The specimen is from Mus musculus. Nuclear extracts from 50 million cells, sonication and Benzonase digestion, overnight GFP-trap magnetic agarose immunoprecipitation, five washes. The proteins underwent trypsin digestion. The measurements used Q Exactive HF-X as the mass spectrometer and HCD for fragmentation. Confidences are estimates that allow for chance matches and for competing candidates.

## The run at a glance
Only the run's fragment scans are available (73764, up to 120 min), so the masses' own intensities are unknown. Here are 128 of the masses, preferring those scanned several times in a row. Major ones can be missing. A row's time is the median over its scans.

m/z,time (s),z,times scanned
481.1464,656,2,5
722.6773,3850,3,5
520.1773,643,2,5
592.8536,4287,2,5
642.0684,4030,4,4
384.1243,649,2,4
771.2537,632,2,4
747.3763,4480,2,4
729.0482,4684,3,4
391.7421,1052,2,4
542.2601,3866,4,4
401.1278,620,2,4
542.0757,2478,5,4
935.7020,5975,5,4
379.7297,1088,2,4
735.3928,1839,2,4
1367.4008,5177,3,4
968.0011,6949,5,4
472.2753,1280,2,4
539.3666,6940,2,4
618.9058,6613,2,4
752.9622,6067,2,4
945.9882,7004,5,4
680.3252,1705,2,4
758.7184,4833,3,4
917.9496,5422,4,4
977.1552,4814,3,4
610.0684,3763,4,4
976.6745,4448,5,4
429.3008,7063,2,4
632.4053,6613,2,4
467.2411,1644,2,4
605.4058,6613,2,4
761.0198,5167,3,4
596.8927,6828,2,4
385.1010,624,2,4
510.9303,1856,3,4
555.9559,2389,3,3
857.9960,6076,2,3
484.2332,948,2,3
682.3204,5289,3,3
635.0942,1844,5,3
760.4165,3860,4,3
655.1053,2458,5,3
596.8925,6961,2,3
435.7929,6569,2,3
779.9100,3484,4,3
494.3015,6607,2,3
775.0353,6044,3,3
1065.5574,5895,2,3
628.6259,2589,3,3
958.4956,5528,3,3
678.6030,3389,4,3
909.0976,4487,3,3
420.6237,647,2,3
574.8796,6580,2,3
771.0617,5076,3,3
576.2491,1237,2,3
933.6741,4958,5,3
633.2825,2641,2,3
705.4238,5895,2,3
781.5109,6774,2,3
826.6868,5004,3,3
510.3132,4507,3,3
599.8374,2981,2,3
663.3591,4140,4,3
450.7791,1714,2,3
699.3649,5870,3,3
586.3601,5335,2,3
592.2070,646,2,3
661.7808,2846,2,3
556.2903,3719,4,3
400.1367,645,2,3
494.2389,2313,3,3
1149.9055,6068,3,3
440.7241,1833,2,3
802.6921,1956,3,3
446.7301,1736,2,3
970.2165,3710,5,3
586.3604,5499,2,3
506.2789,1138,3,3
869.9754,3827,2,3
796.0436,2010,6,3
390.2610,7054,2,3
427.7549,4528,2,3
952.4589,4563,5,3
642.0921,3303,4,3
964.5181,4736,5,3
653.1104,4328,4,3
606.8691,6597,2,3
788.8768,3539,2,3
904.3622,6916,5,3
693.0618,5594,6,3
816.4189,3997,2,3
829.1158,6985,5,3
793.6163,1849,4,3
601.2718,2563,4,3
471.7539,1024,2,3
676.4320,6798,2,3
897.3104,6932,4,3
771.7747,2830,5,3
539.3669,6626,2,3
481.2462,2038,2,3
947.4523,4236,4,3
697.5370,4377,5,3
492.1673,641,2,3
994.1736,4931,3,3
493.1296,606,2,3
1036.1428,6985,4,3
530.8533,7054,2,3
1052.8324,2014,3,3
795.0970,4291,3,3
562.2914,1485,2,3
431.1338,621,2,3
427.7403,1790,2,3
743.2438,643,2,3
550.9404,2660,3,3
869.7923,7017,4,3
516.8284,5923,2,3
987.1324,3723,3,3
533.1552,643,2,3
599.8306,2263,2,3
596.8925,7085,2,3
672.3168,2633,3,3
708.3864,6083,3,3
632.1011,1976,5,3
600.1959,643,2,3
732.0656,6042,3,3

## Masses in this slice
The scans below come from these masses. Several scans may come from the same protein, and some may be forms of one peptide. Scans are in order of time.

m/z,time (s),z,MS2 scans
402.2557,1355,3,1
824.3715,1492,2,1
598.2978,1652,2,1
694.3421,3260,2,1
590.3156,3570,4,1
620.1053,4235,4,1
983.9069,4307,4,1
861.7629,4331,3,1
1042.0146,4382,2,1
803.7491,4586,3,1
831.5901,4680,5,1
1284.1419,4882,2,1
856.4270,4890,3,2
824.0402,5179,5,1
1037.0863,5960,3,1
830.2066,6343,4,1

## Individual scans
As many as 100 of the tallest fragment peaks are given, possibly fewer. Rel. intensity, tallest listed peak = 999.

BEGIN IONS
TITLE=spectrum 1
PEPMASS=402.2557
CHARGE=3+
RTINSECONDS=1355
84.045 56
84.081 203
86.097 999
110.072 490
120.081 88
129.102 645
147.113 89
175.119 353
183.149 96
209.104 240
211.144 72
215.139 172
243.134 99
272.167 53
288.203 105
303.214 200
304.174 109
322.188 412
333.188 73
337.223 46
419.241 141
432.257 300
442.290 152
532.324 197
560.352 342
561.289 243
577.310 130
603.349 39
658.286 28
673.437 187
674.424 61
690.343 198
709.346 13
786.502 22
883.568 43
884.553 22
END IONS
Likeliest peptide: HAIPIIKEKR
Reliability: 0.99
Source protein: ATP-dependent RNA helicase DDX3X (Ddx3x, Q62167) (or a close relative)
Labelled peaks: imm E-H2O (84.045) | imm K-NH3 (84.081) | imm L/I (86.097) | imm H (110.072) | y1 (175.119) | internal IP-CO (183.149) | b2 (209.104) | internal IP (211.144) | y4-NH3++ (272.167) | y2 (303.214) | b3-H2O (304.174) | b3 (322.188) | y5++ (337.223) | b4 (419.241) | y3 (432.257) | y7++ (442.290) | b5 (532.324) | y4 (560.352) | y5 (673.437) | y7 (883.568)

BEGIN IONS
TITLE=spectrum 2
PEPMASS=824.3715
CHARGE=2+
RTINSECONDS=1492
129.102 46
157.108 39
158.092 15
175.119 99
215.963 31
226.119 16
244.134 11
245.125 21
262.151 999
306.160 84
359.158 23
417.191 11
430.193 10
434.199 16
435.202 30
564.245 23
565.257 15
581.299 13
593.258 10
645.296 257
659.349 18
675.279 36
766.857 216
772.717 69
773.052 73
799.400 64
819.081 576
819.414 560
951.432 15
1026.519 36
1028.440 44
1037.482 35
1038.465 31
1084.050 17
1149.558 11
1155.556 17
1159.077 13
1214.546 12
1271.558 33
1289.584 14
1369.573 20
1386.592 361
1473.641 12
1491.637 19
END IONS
Likeliest peptide: DKDAYSSFGSRGDSR
Reliability: 0.99
Source protein: ATP-dependent RNA helicase DDX3X (Ddx3x, Q62167)
Labelled peaks: y1-H2O (157.108) | y1-NH3 (158.092) | y1 (175.119) | b2-H2O (226.119) | y2-NH3 (245.125) | y2 (262.151) | b3 (359.158) | b4 (430.193) | y4 (434.199) | b5 (593.258) | y12++ (645.296) | y14++ (766.857) | y9-NH3 (951.432) | y10-H2O (1037.482) | y10-NH3 (1038.465) | b11 (1214.546) | b12 (1271.558) | y12 (1289.584) | b13-NH3 (1369.573) | b13 (1386.592)

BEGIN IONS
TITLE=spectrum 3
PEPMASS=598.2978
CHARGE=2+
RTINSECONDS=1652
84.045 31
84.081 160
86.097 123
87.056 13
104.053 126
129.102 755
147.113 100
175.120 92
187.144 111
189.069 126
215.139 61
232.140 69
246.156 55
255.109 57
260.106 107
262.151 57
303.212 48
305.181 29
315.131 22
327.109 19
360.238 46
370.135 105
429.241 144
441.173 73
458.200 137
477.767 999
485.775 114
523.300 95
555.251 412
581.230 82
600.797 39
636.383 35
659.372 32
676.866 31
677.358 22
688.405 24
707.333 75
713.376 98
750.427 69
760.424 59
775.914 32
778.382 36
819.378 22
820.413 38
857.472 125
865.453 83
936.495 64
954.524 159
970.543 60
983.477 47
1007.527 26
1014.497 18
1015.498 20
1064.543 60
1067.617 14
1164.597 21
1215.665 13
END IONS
Likeliest peptide: MGAADNIYKGR
Reliability: 0.99
Source protein: DNA mismatch repair protein Msh3 (Msh3, P13705)
Labelled peaks: imm K-NH3 (84.081) | imm L/I (86.097) | imm N (87.056) | imm M (104.053) | y1 (175.120) | b2 (189.069) | y2 (232.140) | b3 (260.106) | y3 (360.238) | y4 (523.300) | y5 (636.383) | y6 (750.427) | y7 (865.453) | y8 (936.495) | y9 (1007.527) | y10 (1064.543)

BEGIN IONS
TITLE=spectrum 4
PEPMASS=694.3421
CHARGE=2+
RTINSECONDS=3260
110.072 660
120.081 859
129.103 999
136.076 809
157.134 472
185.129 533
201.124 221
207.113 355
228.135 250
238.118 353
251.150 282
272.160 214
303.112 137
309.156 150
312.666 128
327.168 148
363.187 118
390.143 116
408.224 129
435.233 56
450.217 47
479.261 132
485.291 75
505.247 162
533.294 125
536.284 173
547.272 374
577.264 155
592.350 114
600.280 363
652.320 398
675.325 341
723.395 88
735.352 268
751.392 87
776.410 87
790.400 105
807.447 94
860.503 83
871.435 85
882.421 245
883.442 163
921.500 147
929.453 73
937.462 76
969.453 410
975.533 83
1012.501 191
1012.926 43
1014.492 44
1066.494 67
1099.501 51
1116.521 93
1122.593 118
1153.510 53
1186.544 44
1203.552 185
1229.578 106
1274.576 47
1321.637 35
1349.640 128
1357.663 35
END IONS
Likeliest peptide: LASFSFTSPSESK
Reliability: 0.99
Source protein: DNA helicase MCM9 (Mcm9, Q2KHI9)
Labelled peaks: imm F (120.081) | y1-H2O (129.103) | a2 (157.134) | b2 (185.129) | b3 (272.160) | y3 (363.187) | y4 (450.217) | y5 (547.272) | y7 (735.352) | y8 (882.421) | y9 (969.453) | y10-NH3 (1099.501) | y10 (1116.521) | y11 (1203.552)

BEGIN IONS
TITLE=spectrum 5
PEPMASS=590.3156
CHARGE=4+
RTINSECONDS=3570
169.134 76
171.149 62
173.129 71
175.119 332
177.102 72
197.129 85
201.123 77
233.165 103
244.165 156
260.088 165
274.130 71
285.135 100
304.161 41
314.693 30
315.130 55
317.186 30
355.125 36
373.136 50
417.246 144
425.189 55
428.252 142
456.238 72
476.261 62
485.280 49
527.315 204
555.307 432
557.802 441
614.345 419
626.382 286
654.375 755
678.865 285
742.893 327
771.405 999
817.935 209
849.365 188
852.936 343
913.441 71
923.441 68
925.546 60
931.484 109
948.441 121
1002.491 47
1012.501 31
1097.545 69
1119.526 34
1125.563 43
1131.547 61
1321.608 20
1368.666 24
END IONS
Likeliest peptide: VRPCVVYGGAEIGQQIRDLER
Reliability: 0.99
Source protein: ATP-dependent RNA helicase DDX3X (Ddx3x, Q62167)
Labelled peaks: y1 (175.119) | y2 (304.161) | internal GGAE (315.130) | y3 (417.246) | b4 (456.238) | a5 (527.315) | b5 (555.307) | y9++ (557.802) | y10++ (614.345) | a6 (626.382) | b6 (654.375) | y11++ (678.865) | y13++ (742.893) | y14++ (771.405) | y15++ (852.936) | b9 (931.484)

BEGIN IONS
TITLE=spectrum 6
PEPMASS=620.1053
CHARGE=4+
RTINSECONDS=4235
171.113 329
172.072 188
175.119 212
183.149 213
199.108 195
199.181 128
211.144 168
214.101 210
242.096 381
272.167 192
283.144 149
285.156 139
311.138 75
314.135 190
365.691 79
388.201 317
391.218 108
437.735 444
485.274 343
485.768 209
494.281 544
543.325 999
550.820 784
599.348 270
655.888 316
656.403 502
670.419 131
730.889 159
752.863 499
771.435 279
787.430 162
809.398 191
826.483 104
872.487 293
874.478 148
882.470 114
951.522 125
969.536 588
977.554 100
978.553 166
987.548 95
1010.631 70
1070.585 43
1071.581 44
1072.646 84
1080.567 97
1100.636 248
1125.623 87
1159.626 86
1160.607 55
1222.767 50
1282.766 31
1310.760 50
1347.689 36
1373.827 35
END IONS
Likeliest peptide: QGARQPHVLLPLPTPTDLPGLTR
Reliability: 0.99
Source protein: Mediator of RNA polymerase II transcription subunit 26 (Med26, Q7TN02)
Labelled peaks: internal GL (171.113) | y1 (175.119) | internal LP-CO (183.149) | internal PT (199.108) | internal LP (211.144) | y5++ (272.167) | internal PTD (314.135) | b7++ (388.201) | b8++ (437.735) | y9++ (485.274) | b9-NH3++ (485.768) | b9++ (494.281) | y5 (543.325) | b10++ (550.820) | b11++ (599.348) | b12++ (655.888) | y6 (656.403) | y7 (771.435) | y8 (872.487) | y9-H2O (951.522) | y9 (969.536) | b9 (987.548) | y10 (1070.585) | y10 iso1 (1071.581) | b10 (1100.636) | b12 (1310.760)

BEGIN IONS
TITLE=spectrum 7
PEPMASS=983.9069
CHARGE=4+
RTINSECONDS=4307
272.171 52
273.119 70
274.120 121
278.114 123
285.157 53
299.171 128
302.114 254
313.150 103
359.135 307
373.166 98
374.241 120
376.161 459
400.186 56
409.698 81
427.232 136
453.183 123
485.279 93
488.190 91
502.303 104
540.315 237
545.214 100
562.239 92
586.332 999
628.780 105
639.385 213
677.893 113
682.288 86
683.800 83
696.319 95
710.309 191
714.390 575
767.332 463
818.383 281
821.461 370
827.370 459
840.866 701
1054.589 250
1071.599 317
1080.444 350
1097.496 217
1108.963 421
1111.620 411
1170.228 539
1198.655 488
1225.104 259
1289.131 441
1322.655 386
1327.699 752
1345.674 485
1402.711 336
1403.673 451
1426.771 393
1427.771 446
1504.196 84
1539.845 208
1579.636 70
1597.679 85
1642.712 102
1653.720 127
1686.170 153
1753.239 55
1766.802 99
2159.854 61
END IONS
Likeliest peptide: SGGGGHGGSR(me)GFGGGGYGGFYNSDGYGGNYNSQGVDWWGN
Reliability: 0.30
Source protein: ATP-dependent RNA helicase DDX3X (Ddx3x, Q62167), if the peptide is right
Labelled peaks: internal SQG (273.119) | internal GGY (278.114) | internal QGV (285.157) | y3-NH3 (359.135) | y3 (376.161) | b6 (453.183) | internal DWW (488.190) | y4-NH3 (545.214) | y4 (562.239) | b16++ (628.780) | b23+++ (682.288) | b17++ (710.309) | b19++ (767.332) | b20++ (840.866) | b24++ (1080.444) | b25++ (1108.963) | b36++ (1686.170)

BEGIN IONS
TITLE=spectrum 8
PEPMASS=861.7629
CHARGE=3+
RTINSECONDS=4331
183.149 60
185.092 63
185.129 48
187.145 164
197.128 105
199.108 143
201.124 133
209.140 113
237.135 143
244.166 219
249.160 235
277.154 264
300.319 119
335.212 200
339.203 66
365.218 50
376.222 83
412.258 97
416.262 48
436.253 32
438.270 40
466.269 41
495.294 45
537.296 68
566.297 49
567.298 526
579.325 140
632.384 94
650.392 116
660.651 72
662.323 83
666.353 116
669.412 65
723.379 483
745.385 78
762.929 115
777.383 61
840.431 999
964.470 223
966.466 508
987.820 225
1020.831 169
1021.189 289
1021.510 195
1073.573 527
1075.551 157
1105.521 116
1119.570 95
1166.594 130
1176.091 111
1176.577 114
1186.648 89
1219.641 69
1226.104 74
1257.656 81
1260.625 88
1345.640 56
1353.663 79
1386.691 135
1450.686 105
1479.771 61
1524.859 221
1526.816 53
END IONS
Likeliest peptide: YLVLDEADRM(ox)LDMGFEPQIRR
Reliability: 0.90
Source protein: ATP-dependent RNA helicase DDX3X (Ddx3x, Q62167) (or a close relative)
Labelled peaks: a2 (249.160) | b2 (277.154) | y5++ (335.212) | b3 (376.222) | y9++ (567.298) | y5 (669.412) | prec-CH4SO+++ (840.431) | b9 (1075.551) | b12-CH4SO (1386.691) | b12 (1450.686)

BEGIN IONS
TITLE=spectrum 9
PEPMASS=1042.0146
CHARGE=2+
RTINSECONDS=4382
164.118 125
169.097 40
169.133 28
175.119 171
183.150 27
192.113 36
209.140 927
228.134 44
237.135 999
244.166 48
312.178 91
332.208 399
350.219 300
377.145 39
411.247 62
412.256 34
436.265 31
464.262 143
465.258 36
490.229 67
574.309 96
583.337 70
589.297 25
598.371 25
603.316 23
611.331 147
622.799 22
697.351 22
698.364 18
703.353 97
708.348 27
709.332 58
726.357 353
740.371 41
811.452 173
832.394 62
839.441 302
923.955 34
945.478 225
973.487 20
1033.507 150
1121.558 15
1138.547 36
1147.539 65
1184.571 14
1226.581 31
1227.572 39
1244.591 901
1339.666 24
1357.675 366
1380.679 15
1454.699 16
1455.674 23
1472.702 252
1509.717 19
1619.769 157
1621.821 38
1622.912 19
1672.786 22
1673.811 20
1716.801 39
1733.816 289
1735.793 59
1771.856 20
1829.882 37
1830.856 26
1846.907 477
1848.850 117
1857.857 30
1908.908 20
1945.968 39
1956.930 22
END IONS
Likeliest peptide: HVINFDLPSDIEEYVHR
Reliability: 0.99
Source protein: ATP-dependent RNA helicase DDX3X (Ddx3x, Q62167) (or a close relative)
Labelled peaks: y1 (175.119) | a2 (209.140) | internal IN (228.134) | b2 (237.135) | y2 (312.178) | b3-H2O (332.208) | b3 (350.219) | internal NFD (377.145) | y3 (411.247) | a4 (436.265) | b4 (464.262) | internal INFD (490.229) | y4 (574.309) | a5 (583.337) | b5 (611.331) | y10++ (622.799) | a6 (698.364) | y5 (703.353) | b6-H2O (708.348) | b6-NH3 (709.332) | b6 (726.357) | a7 (811.452) | y6 (832.394) | b7 (839.441) | y15++ (923.955) | y7 (945.478) | y16++ (973.487) | prec-NH3++ (1033.507) | b10 (1138.547) | y9 (1147.539) | y10-H2O (1226.581) | y10-NH3 (1227.572) | y10 (1244.591) | y11-H2O (1339.666) | y11 (1357.675) | b12 (1380.679) | y12-H2O (1454.699) | y12-NH3 (1455.674) | y12 (1472.702) | b13 (1509.717) | y13 (1619.769) | b14 (1672.786) | y14-NH3 (1716.801) | y14 (1733.816) | b15 (1771.856) | y15-NH3 (1829.882) | y15 (1846.907) | b16 (1908.908) | y16 (1945.968)

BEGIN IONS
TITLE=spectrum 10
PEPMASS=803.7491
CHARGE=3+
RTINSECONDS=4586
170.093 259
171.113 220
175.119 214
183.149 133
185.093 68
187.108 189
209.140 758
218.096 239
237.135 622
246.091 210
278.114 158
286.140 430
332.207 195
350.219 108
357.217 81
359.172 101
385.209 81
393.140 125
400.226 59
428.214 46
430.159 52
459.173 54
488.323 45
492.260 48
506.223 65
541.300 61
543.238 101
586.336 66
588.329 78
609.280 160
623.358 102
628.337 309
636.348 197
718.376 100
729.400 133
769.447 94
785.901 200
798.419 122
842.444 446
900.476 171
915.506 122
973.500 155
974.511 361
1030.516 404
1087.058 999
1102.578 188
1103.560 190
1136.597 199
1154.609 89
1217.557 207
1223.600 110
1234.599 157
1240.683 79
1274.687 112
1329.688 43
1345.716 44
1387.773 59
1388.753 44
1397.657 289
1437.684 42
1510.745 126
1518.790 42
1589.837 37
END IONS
Against scan 9, the neutral mass is about 326.21 Da heavier. Shared peaks include scan 9's b2, b3 and y1. Shifted by that mass, divided by the ion's charge: scan 9's y10++ to 785.901 (y13++ here), y15++ to 1087.058 (y18++ here), y16++ to 1136.597 (y19++ here).
Likeliest peptide: HVINFDLPSDIEEYVHRIGR
Reliability: 0.90
Source protein: ATP-dependent RNA helicase DDX3X (Ddx3x, Q62167) (or a close relative)
Labelled peaks: internal IG (171.113) | y1 (175.119) | internal PS (185.093) | a2 (209.140) | b2 (237.135) | b3-H2O (332.207) | b3 (350.219) | y10++ (636.348) | y13++ (785.901) | y14++ (842.444) | y16++ (973.500) | y17++ (1030.516) | y18++ (1087.058) | y19++ (1136.597)

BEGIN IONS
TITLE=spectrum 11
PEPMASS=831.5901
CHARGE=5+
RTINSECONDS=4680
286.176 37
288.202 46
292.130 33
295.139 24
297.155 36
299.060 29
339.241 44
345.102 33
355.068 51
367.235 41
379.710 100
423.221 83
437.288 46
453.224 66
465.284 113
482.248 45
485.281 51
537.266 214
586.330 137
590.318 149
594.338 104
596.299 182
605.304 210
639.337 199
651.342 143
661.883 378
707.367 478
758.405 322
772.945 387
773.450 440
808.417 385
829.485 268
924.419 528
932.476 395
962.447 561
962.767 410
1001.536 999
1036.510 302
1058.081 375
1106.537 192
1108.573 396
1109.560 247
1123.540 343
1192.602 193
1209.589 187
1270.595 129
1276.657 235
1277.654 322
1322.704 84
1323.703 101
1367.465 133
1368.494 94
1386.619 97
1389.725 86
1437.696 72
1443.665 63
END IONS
Likeliest peptide: WCDKSDEDDWSKPLPPSERLEQELFSGGNTGINFEK
Reliability: 0.90
Source protein: ATP-dependent RNA helicase DDX3X (Ddx3x, Q62167)
Labelled peaks: internal FSG (292.130) | internal KPL (339.241) | y3 (423.221) | y8-NH3++ (453.224) | y4 (537.266) | y6 (707.367) | y7 (808.417) | b23+++ (924.419) | y9-NH3 (962.447) | y10 (1036.510) | y11 (1123.540) | y12 (1270.595) | b11 (1367.465)

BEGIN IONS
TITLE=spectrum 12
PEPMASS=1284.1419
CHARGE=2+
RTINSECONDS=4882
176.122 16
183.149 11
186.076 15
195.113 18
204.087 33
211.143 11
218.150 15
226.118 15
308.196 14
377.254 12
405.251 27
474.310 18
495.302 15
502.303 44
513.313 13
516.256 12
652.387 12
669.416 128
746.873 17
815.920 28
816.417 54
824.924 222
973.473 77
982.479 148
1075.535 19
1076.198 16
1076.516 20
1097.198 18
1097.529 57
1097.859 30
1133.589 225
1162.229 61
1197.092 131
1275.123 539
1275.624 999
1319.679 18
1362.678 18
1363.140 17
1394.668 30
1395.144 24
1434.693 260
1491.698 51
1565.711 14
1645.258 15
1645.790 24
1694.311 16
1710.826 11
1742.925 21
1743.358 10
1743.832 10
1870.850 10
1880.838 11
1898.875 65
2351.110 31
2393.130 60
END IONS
Relative to scan 8, this peptide measures about 16.00 Da lighter. The peaks in common include that scan's b9 and y5. Shifted by that mass: scan 8's b12 to 1434.693.
Likeliest peptide: YLVLDEADRMLDMGFEPQIRR
Reliability: 0.90
Source protein: ATP-dependent RNA helicase DDX3X (Ddx3x, Q62167) (or a close relative)
Labelled peaks: internal PQ (226.118) | internal PQIR (495.302) | internal DRML (516.256) | y5-NH3 (652.387) | y5 (669.416) | y12++ (746.873) | y13-H2O++ (815.920) | y13-NH3++ (816.417) | y13++ (824.924) | y16-H2O++ (973.473) | y16++ (982.479) | b9 (1075.535) | y9 (1133.589) | b20++ (1197.092) | prec-H2O++ (1275.123) | prec-NH3++ (1275.624) | b11 (1319.679) | b12 (1434.693) | b13 (1565.711) | b16-H2O (1880.838) | b16 (1898.875) | b20 (2393.130)

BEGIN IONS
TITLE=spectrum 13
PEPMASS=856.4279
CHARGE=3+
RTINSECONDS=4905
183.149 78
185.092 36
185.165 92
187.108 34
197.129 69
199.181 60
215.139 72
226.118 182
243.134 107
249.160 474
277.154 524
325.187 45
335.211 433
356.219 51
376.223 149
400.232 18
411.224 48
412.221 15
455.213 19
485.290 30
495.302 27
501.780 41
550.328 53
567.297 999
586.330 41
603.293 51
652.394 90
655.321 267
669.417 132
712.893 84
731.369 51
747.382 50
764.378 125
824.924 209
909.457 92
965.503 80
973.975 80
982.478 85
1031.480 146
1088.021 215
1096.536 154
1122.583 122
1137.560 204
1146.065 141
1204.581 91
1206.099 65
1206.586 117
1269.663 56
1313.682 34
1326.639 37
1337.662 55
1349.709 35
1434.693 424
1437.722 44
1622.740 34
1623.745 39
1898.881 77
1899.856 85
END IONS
Same neutral mass as scan 12, in a different charge state and at about the same time. Recurring here: that scan's b12, b16, y5, y13++ and y16++.
Likeliest peptide: YLVLDEADRMLDMGFEPQIRR
Reliability: 0.90
Source protein: ATP-dependent RNA helicase DDX3X (Ddx3x, Q62167) (or a close relative)
Labelled peaks: internal PQ (226.118) | a2 (249.160) | b2 (277.154) | y5++ (335.211) | b3 (376.223) | internal PQIR (495.302) | y8++ (501.780) | y9++ (567.297) | y5-NH3 (652.394) | y5 (669.417) | y19+++ (764.378) | y13++ (824.924) | y16++ (982.478) | y17-NH3++ (1031.480) | y18-NH3++ (1088.021) | y18++ (1096.536) | y19-NH3++ (1137.560) | y19++ (1146.065) | b10 (1206.586) | b12 (1434.693) | b16 (1898.881)

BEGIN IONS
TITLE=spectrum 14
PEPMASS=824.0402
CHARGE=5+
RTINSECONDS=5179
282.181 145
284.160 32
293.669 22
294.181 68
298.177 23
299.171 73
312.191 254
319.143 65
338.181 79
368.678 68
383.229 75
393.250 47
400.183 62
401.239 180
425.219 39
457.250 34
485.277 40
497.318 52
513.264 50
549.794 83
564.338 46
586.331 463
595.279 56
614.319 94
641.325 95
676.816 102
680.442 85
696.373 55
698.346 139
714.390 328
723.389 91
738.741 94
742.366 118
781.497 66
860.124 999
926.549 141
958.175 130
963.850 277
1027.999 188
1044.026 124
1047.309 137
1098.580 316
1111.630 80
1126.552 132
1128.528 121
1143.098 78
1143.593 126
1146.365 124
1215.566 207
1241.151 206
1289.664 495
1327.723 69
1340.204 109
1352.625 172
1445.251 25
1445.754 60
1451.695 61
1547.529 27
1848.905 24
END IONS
Likeliest peptide: no peptide assigned

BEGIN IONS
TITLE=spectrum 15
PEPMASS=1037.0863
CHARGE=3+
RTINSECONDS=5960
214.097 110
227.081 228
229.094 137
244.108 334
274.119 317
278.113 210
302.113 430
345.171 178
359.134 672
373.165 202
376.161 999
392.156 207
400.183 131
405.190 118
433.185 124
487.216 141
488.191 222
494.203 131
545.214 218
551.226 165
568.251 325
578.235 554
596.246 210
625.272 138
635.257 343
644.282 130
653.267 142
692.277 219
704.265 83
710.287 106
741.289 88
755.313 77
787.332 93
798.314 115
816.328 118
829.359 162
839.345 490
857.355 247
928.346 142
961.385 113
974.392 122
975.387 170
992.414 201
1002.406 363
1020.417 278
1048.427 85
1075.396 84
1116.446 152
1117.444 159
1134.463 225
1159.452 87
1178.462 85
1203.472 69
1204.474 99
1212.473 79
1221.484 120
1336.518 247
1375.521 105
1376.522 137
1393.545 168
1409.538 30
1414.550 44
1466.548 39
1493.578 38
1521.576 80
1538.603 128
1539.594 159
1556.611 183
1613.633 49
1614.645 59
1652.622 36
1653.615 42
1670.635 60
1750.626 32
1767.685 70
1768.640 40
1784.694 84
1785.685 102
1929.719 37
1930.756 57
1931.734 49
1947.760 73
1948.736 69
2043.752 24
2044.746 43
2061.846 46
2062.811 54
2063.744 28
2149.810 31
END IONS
Likeliest peptide: GFGGGGYGGFYNSDGYGGNYNSQGVDWWGN
Reliability: 0.99
Source protein: ATP-dependent RNA helicase DDX3X (Ddx3x, Q62167)
Labelled peaks: internal GGN (229.094) | b3-H2O (244.108) | internal DW-CO (274.119) | internal YN (278.113) | internal DW (302.113) | internal WW-CO (345.171) | y3-NH3 (359.134) | internal WW (373.165) | b5 (376.161) | internal NYN (392.156) | internal QGVD (400.183) | a6 (405.190) | b6 (433.185) | internal DWW (488.191) | y4-NH3 (545.214) | a7 (568.251) | b7-H2O (578.235) | b7 (596.246) | a8 (625.272) | b8-H2O (635.257) | b8 (653.267) | b9-H2O (692.277) | b9 (710.287) | y7-NH3 (816.328) | a10 (829.359) | b10-H2O (839.345) | b10 (857.355) | b11-H2O (1002.406) | b11 (1020.417) | b12-H2O (1116.446) | b12-NH3 (1117.444) | b12 (1134.463) | b13-H2O (1203.472) | b13-NH3 (1204.474) | b13 (1221.484) | b14 (1336.518) | b15-H2O (1375.521) | b15-NH3 (1376.522) | b15 (1393.545) | b16-H2O (1538.603) | b16-NH3 (1539.594) | b16 (1556.611) | b17 (1613.633) | b17 iso1 (1614.645) | b18-H2O (1652.622) | b18-NH3 (1653.615) | b18 (1670.635) | b19-NH3 (1767.685) | b19 (1784.694) | b19 iso1 (1785.685) | b20-H2O (1929.719) | b20-NH3 (1930.756) | b20 (1947.760) | b21-NH3 (2044.746)

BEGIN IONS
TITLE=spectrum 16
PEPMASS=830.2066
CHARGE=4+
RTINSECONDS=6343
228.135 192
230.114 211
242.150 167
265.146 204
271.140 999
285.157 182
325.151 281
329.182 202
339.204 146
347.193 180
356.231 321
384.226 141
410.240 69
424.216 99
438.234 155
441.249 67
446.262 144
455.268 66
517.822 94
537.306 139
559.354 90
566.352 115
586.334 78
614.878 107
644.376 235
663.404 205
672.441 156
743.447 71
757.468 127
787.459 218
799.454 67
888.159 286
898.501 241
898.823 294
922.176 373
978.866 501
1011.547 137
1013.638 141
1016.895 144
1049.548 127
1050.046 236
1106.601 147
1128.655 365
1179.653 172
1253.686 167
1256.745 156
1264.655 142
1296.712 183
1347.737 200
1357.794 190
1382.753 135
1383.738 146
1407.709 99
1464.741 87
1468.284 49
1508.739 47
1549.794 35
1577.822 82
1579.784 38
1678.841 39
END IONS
Likeliest peptide: VGNLGLATSFFNERNINITKDLLDLLVEAK
Reliability: 0.50
Alternatives: VGNLGLATSFFNERNLNITKDLLDLLVEAK, 0.50
Leucine and isoleucine cannot be told apart here.
Source protein: ATP-dependent RNA helicase DDX3X (Ddx3x, Q62167) (or a close relative)
Labelled peaks (best match): internal NL (228.135) | internal GLA (242.150) | b3 (271.140) | internal GNL (285.157) | y3-H2O (329.182) | y3 (347.193) | a4 (356.231) | b4 (384.226) | b5-NH3 (424.216) | b5 (441.249) | y4 (446.262) | b6-NH3 (537.306) | y5 (559.354) | y6 (672.441) | y7 (787.459) | y23+++ (898.501) | y24+++ (922.176) | y26+++ (978.866) | y9 (1013.638) | y10 (1128.655) | y20++ (1179.653) | y11 (1256.745) | y22++ (1296.712) | y12 (1357.794) | y24++ (1382.753) | b29-NH3++ (1577.822)

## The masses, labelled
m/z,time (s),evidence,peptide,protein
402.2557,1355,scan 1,HAIPIIKEKR,Ddx3x (or a close relative)
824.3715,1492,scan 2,DKDAYSSFGSRGDSR,Ddx3x
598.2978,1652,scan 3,MGAADNIYKGR,Msh3
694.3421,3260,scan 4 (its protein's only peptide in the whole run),LASFSFTSPSESK,Mcm9 (rests on one peptide)
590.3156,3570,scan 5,VRPCVVYGGAEIGQQIRDLER,Ddx3x
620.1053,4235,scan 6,QGARQPHVLLPLPTPTDLPGLTR,Med26
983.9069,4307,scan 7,SGGGGHGGSR(me)GFGGGGYGGFYNSDGYGGNYNSQGVDWWGN (only a guess),"Ddx3x, if the peptide is right"
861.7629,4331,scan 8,YLVLDEADRM(ox)LDMGFEPQIRR,Ddx3x (or a close relative)
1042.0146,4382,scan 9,HVINFDLPSDIEEYVHR,Ddx3x (or a close relative)
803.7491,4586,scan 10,HVINFDLPSDIEEYVHRIGR,Ddx3x (or a close relative)
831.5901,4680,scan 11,WCDKSDEDDWSKPLPPSERLEQELFSGGNTGINFEK,Ddx3x
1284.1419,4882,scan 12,YLVLDEADRMLDMGFEPQIRR,Ddx3x (or a close relative)
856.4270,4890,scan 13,YLVLDEADRMLDMGFEPQIRR,Ddx3x (or a close relative)
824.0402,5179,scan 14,no label,-
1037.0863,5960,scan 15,GFGGGGYGGFYNSDGYGGNYNSQGVDWWGN,Ddx3x
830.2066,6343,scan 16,VGNLGLATSFFNERNINITKDLLDLLVEAK (I or L uncertain),Ddx3x (or a close relative)

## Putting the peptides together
- Scans 1, 2, 5, 8, 9, 10, 11, 12, 13, 15 and 16: 9 peptides of ATP-dependent RNA helicase DDX3X (Ddx3x, Q62167). These scans cover residues 65-79, 127-162, 209-218, 295-315, 343-363, 512-531, 535-564 and 633-662 of its 662 residues. 5 of the peptides could also come from a close relative. Scan 7 may belong here too.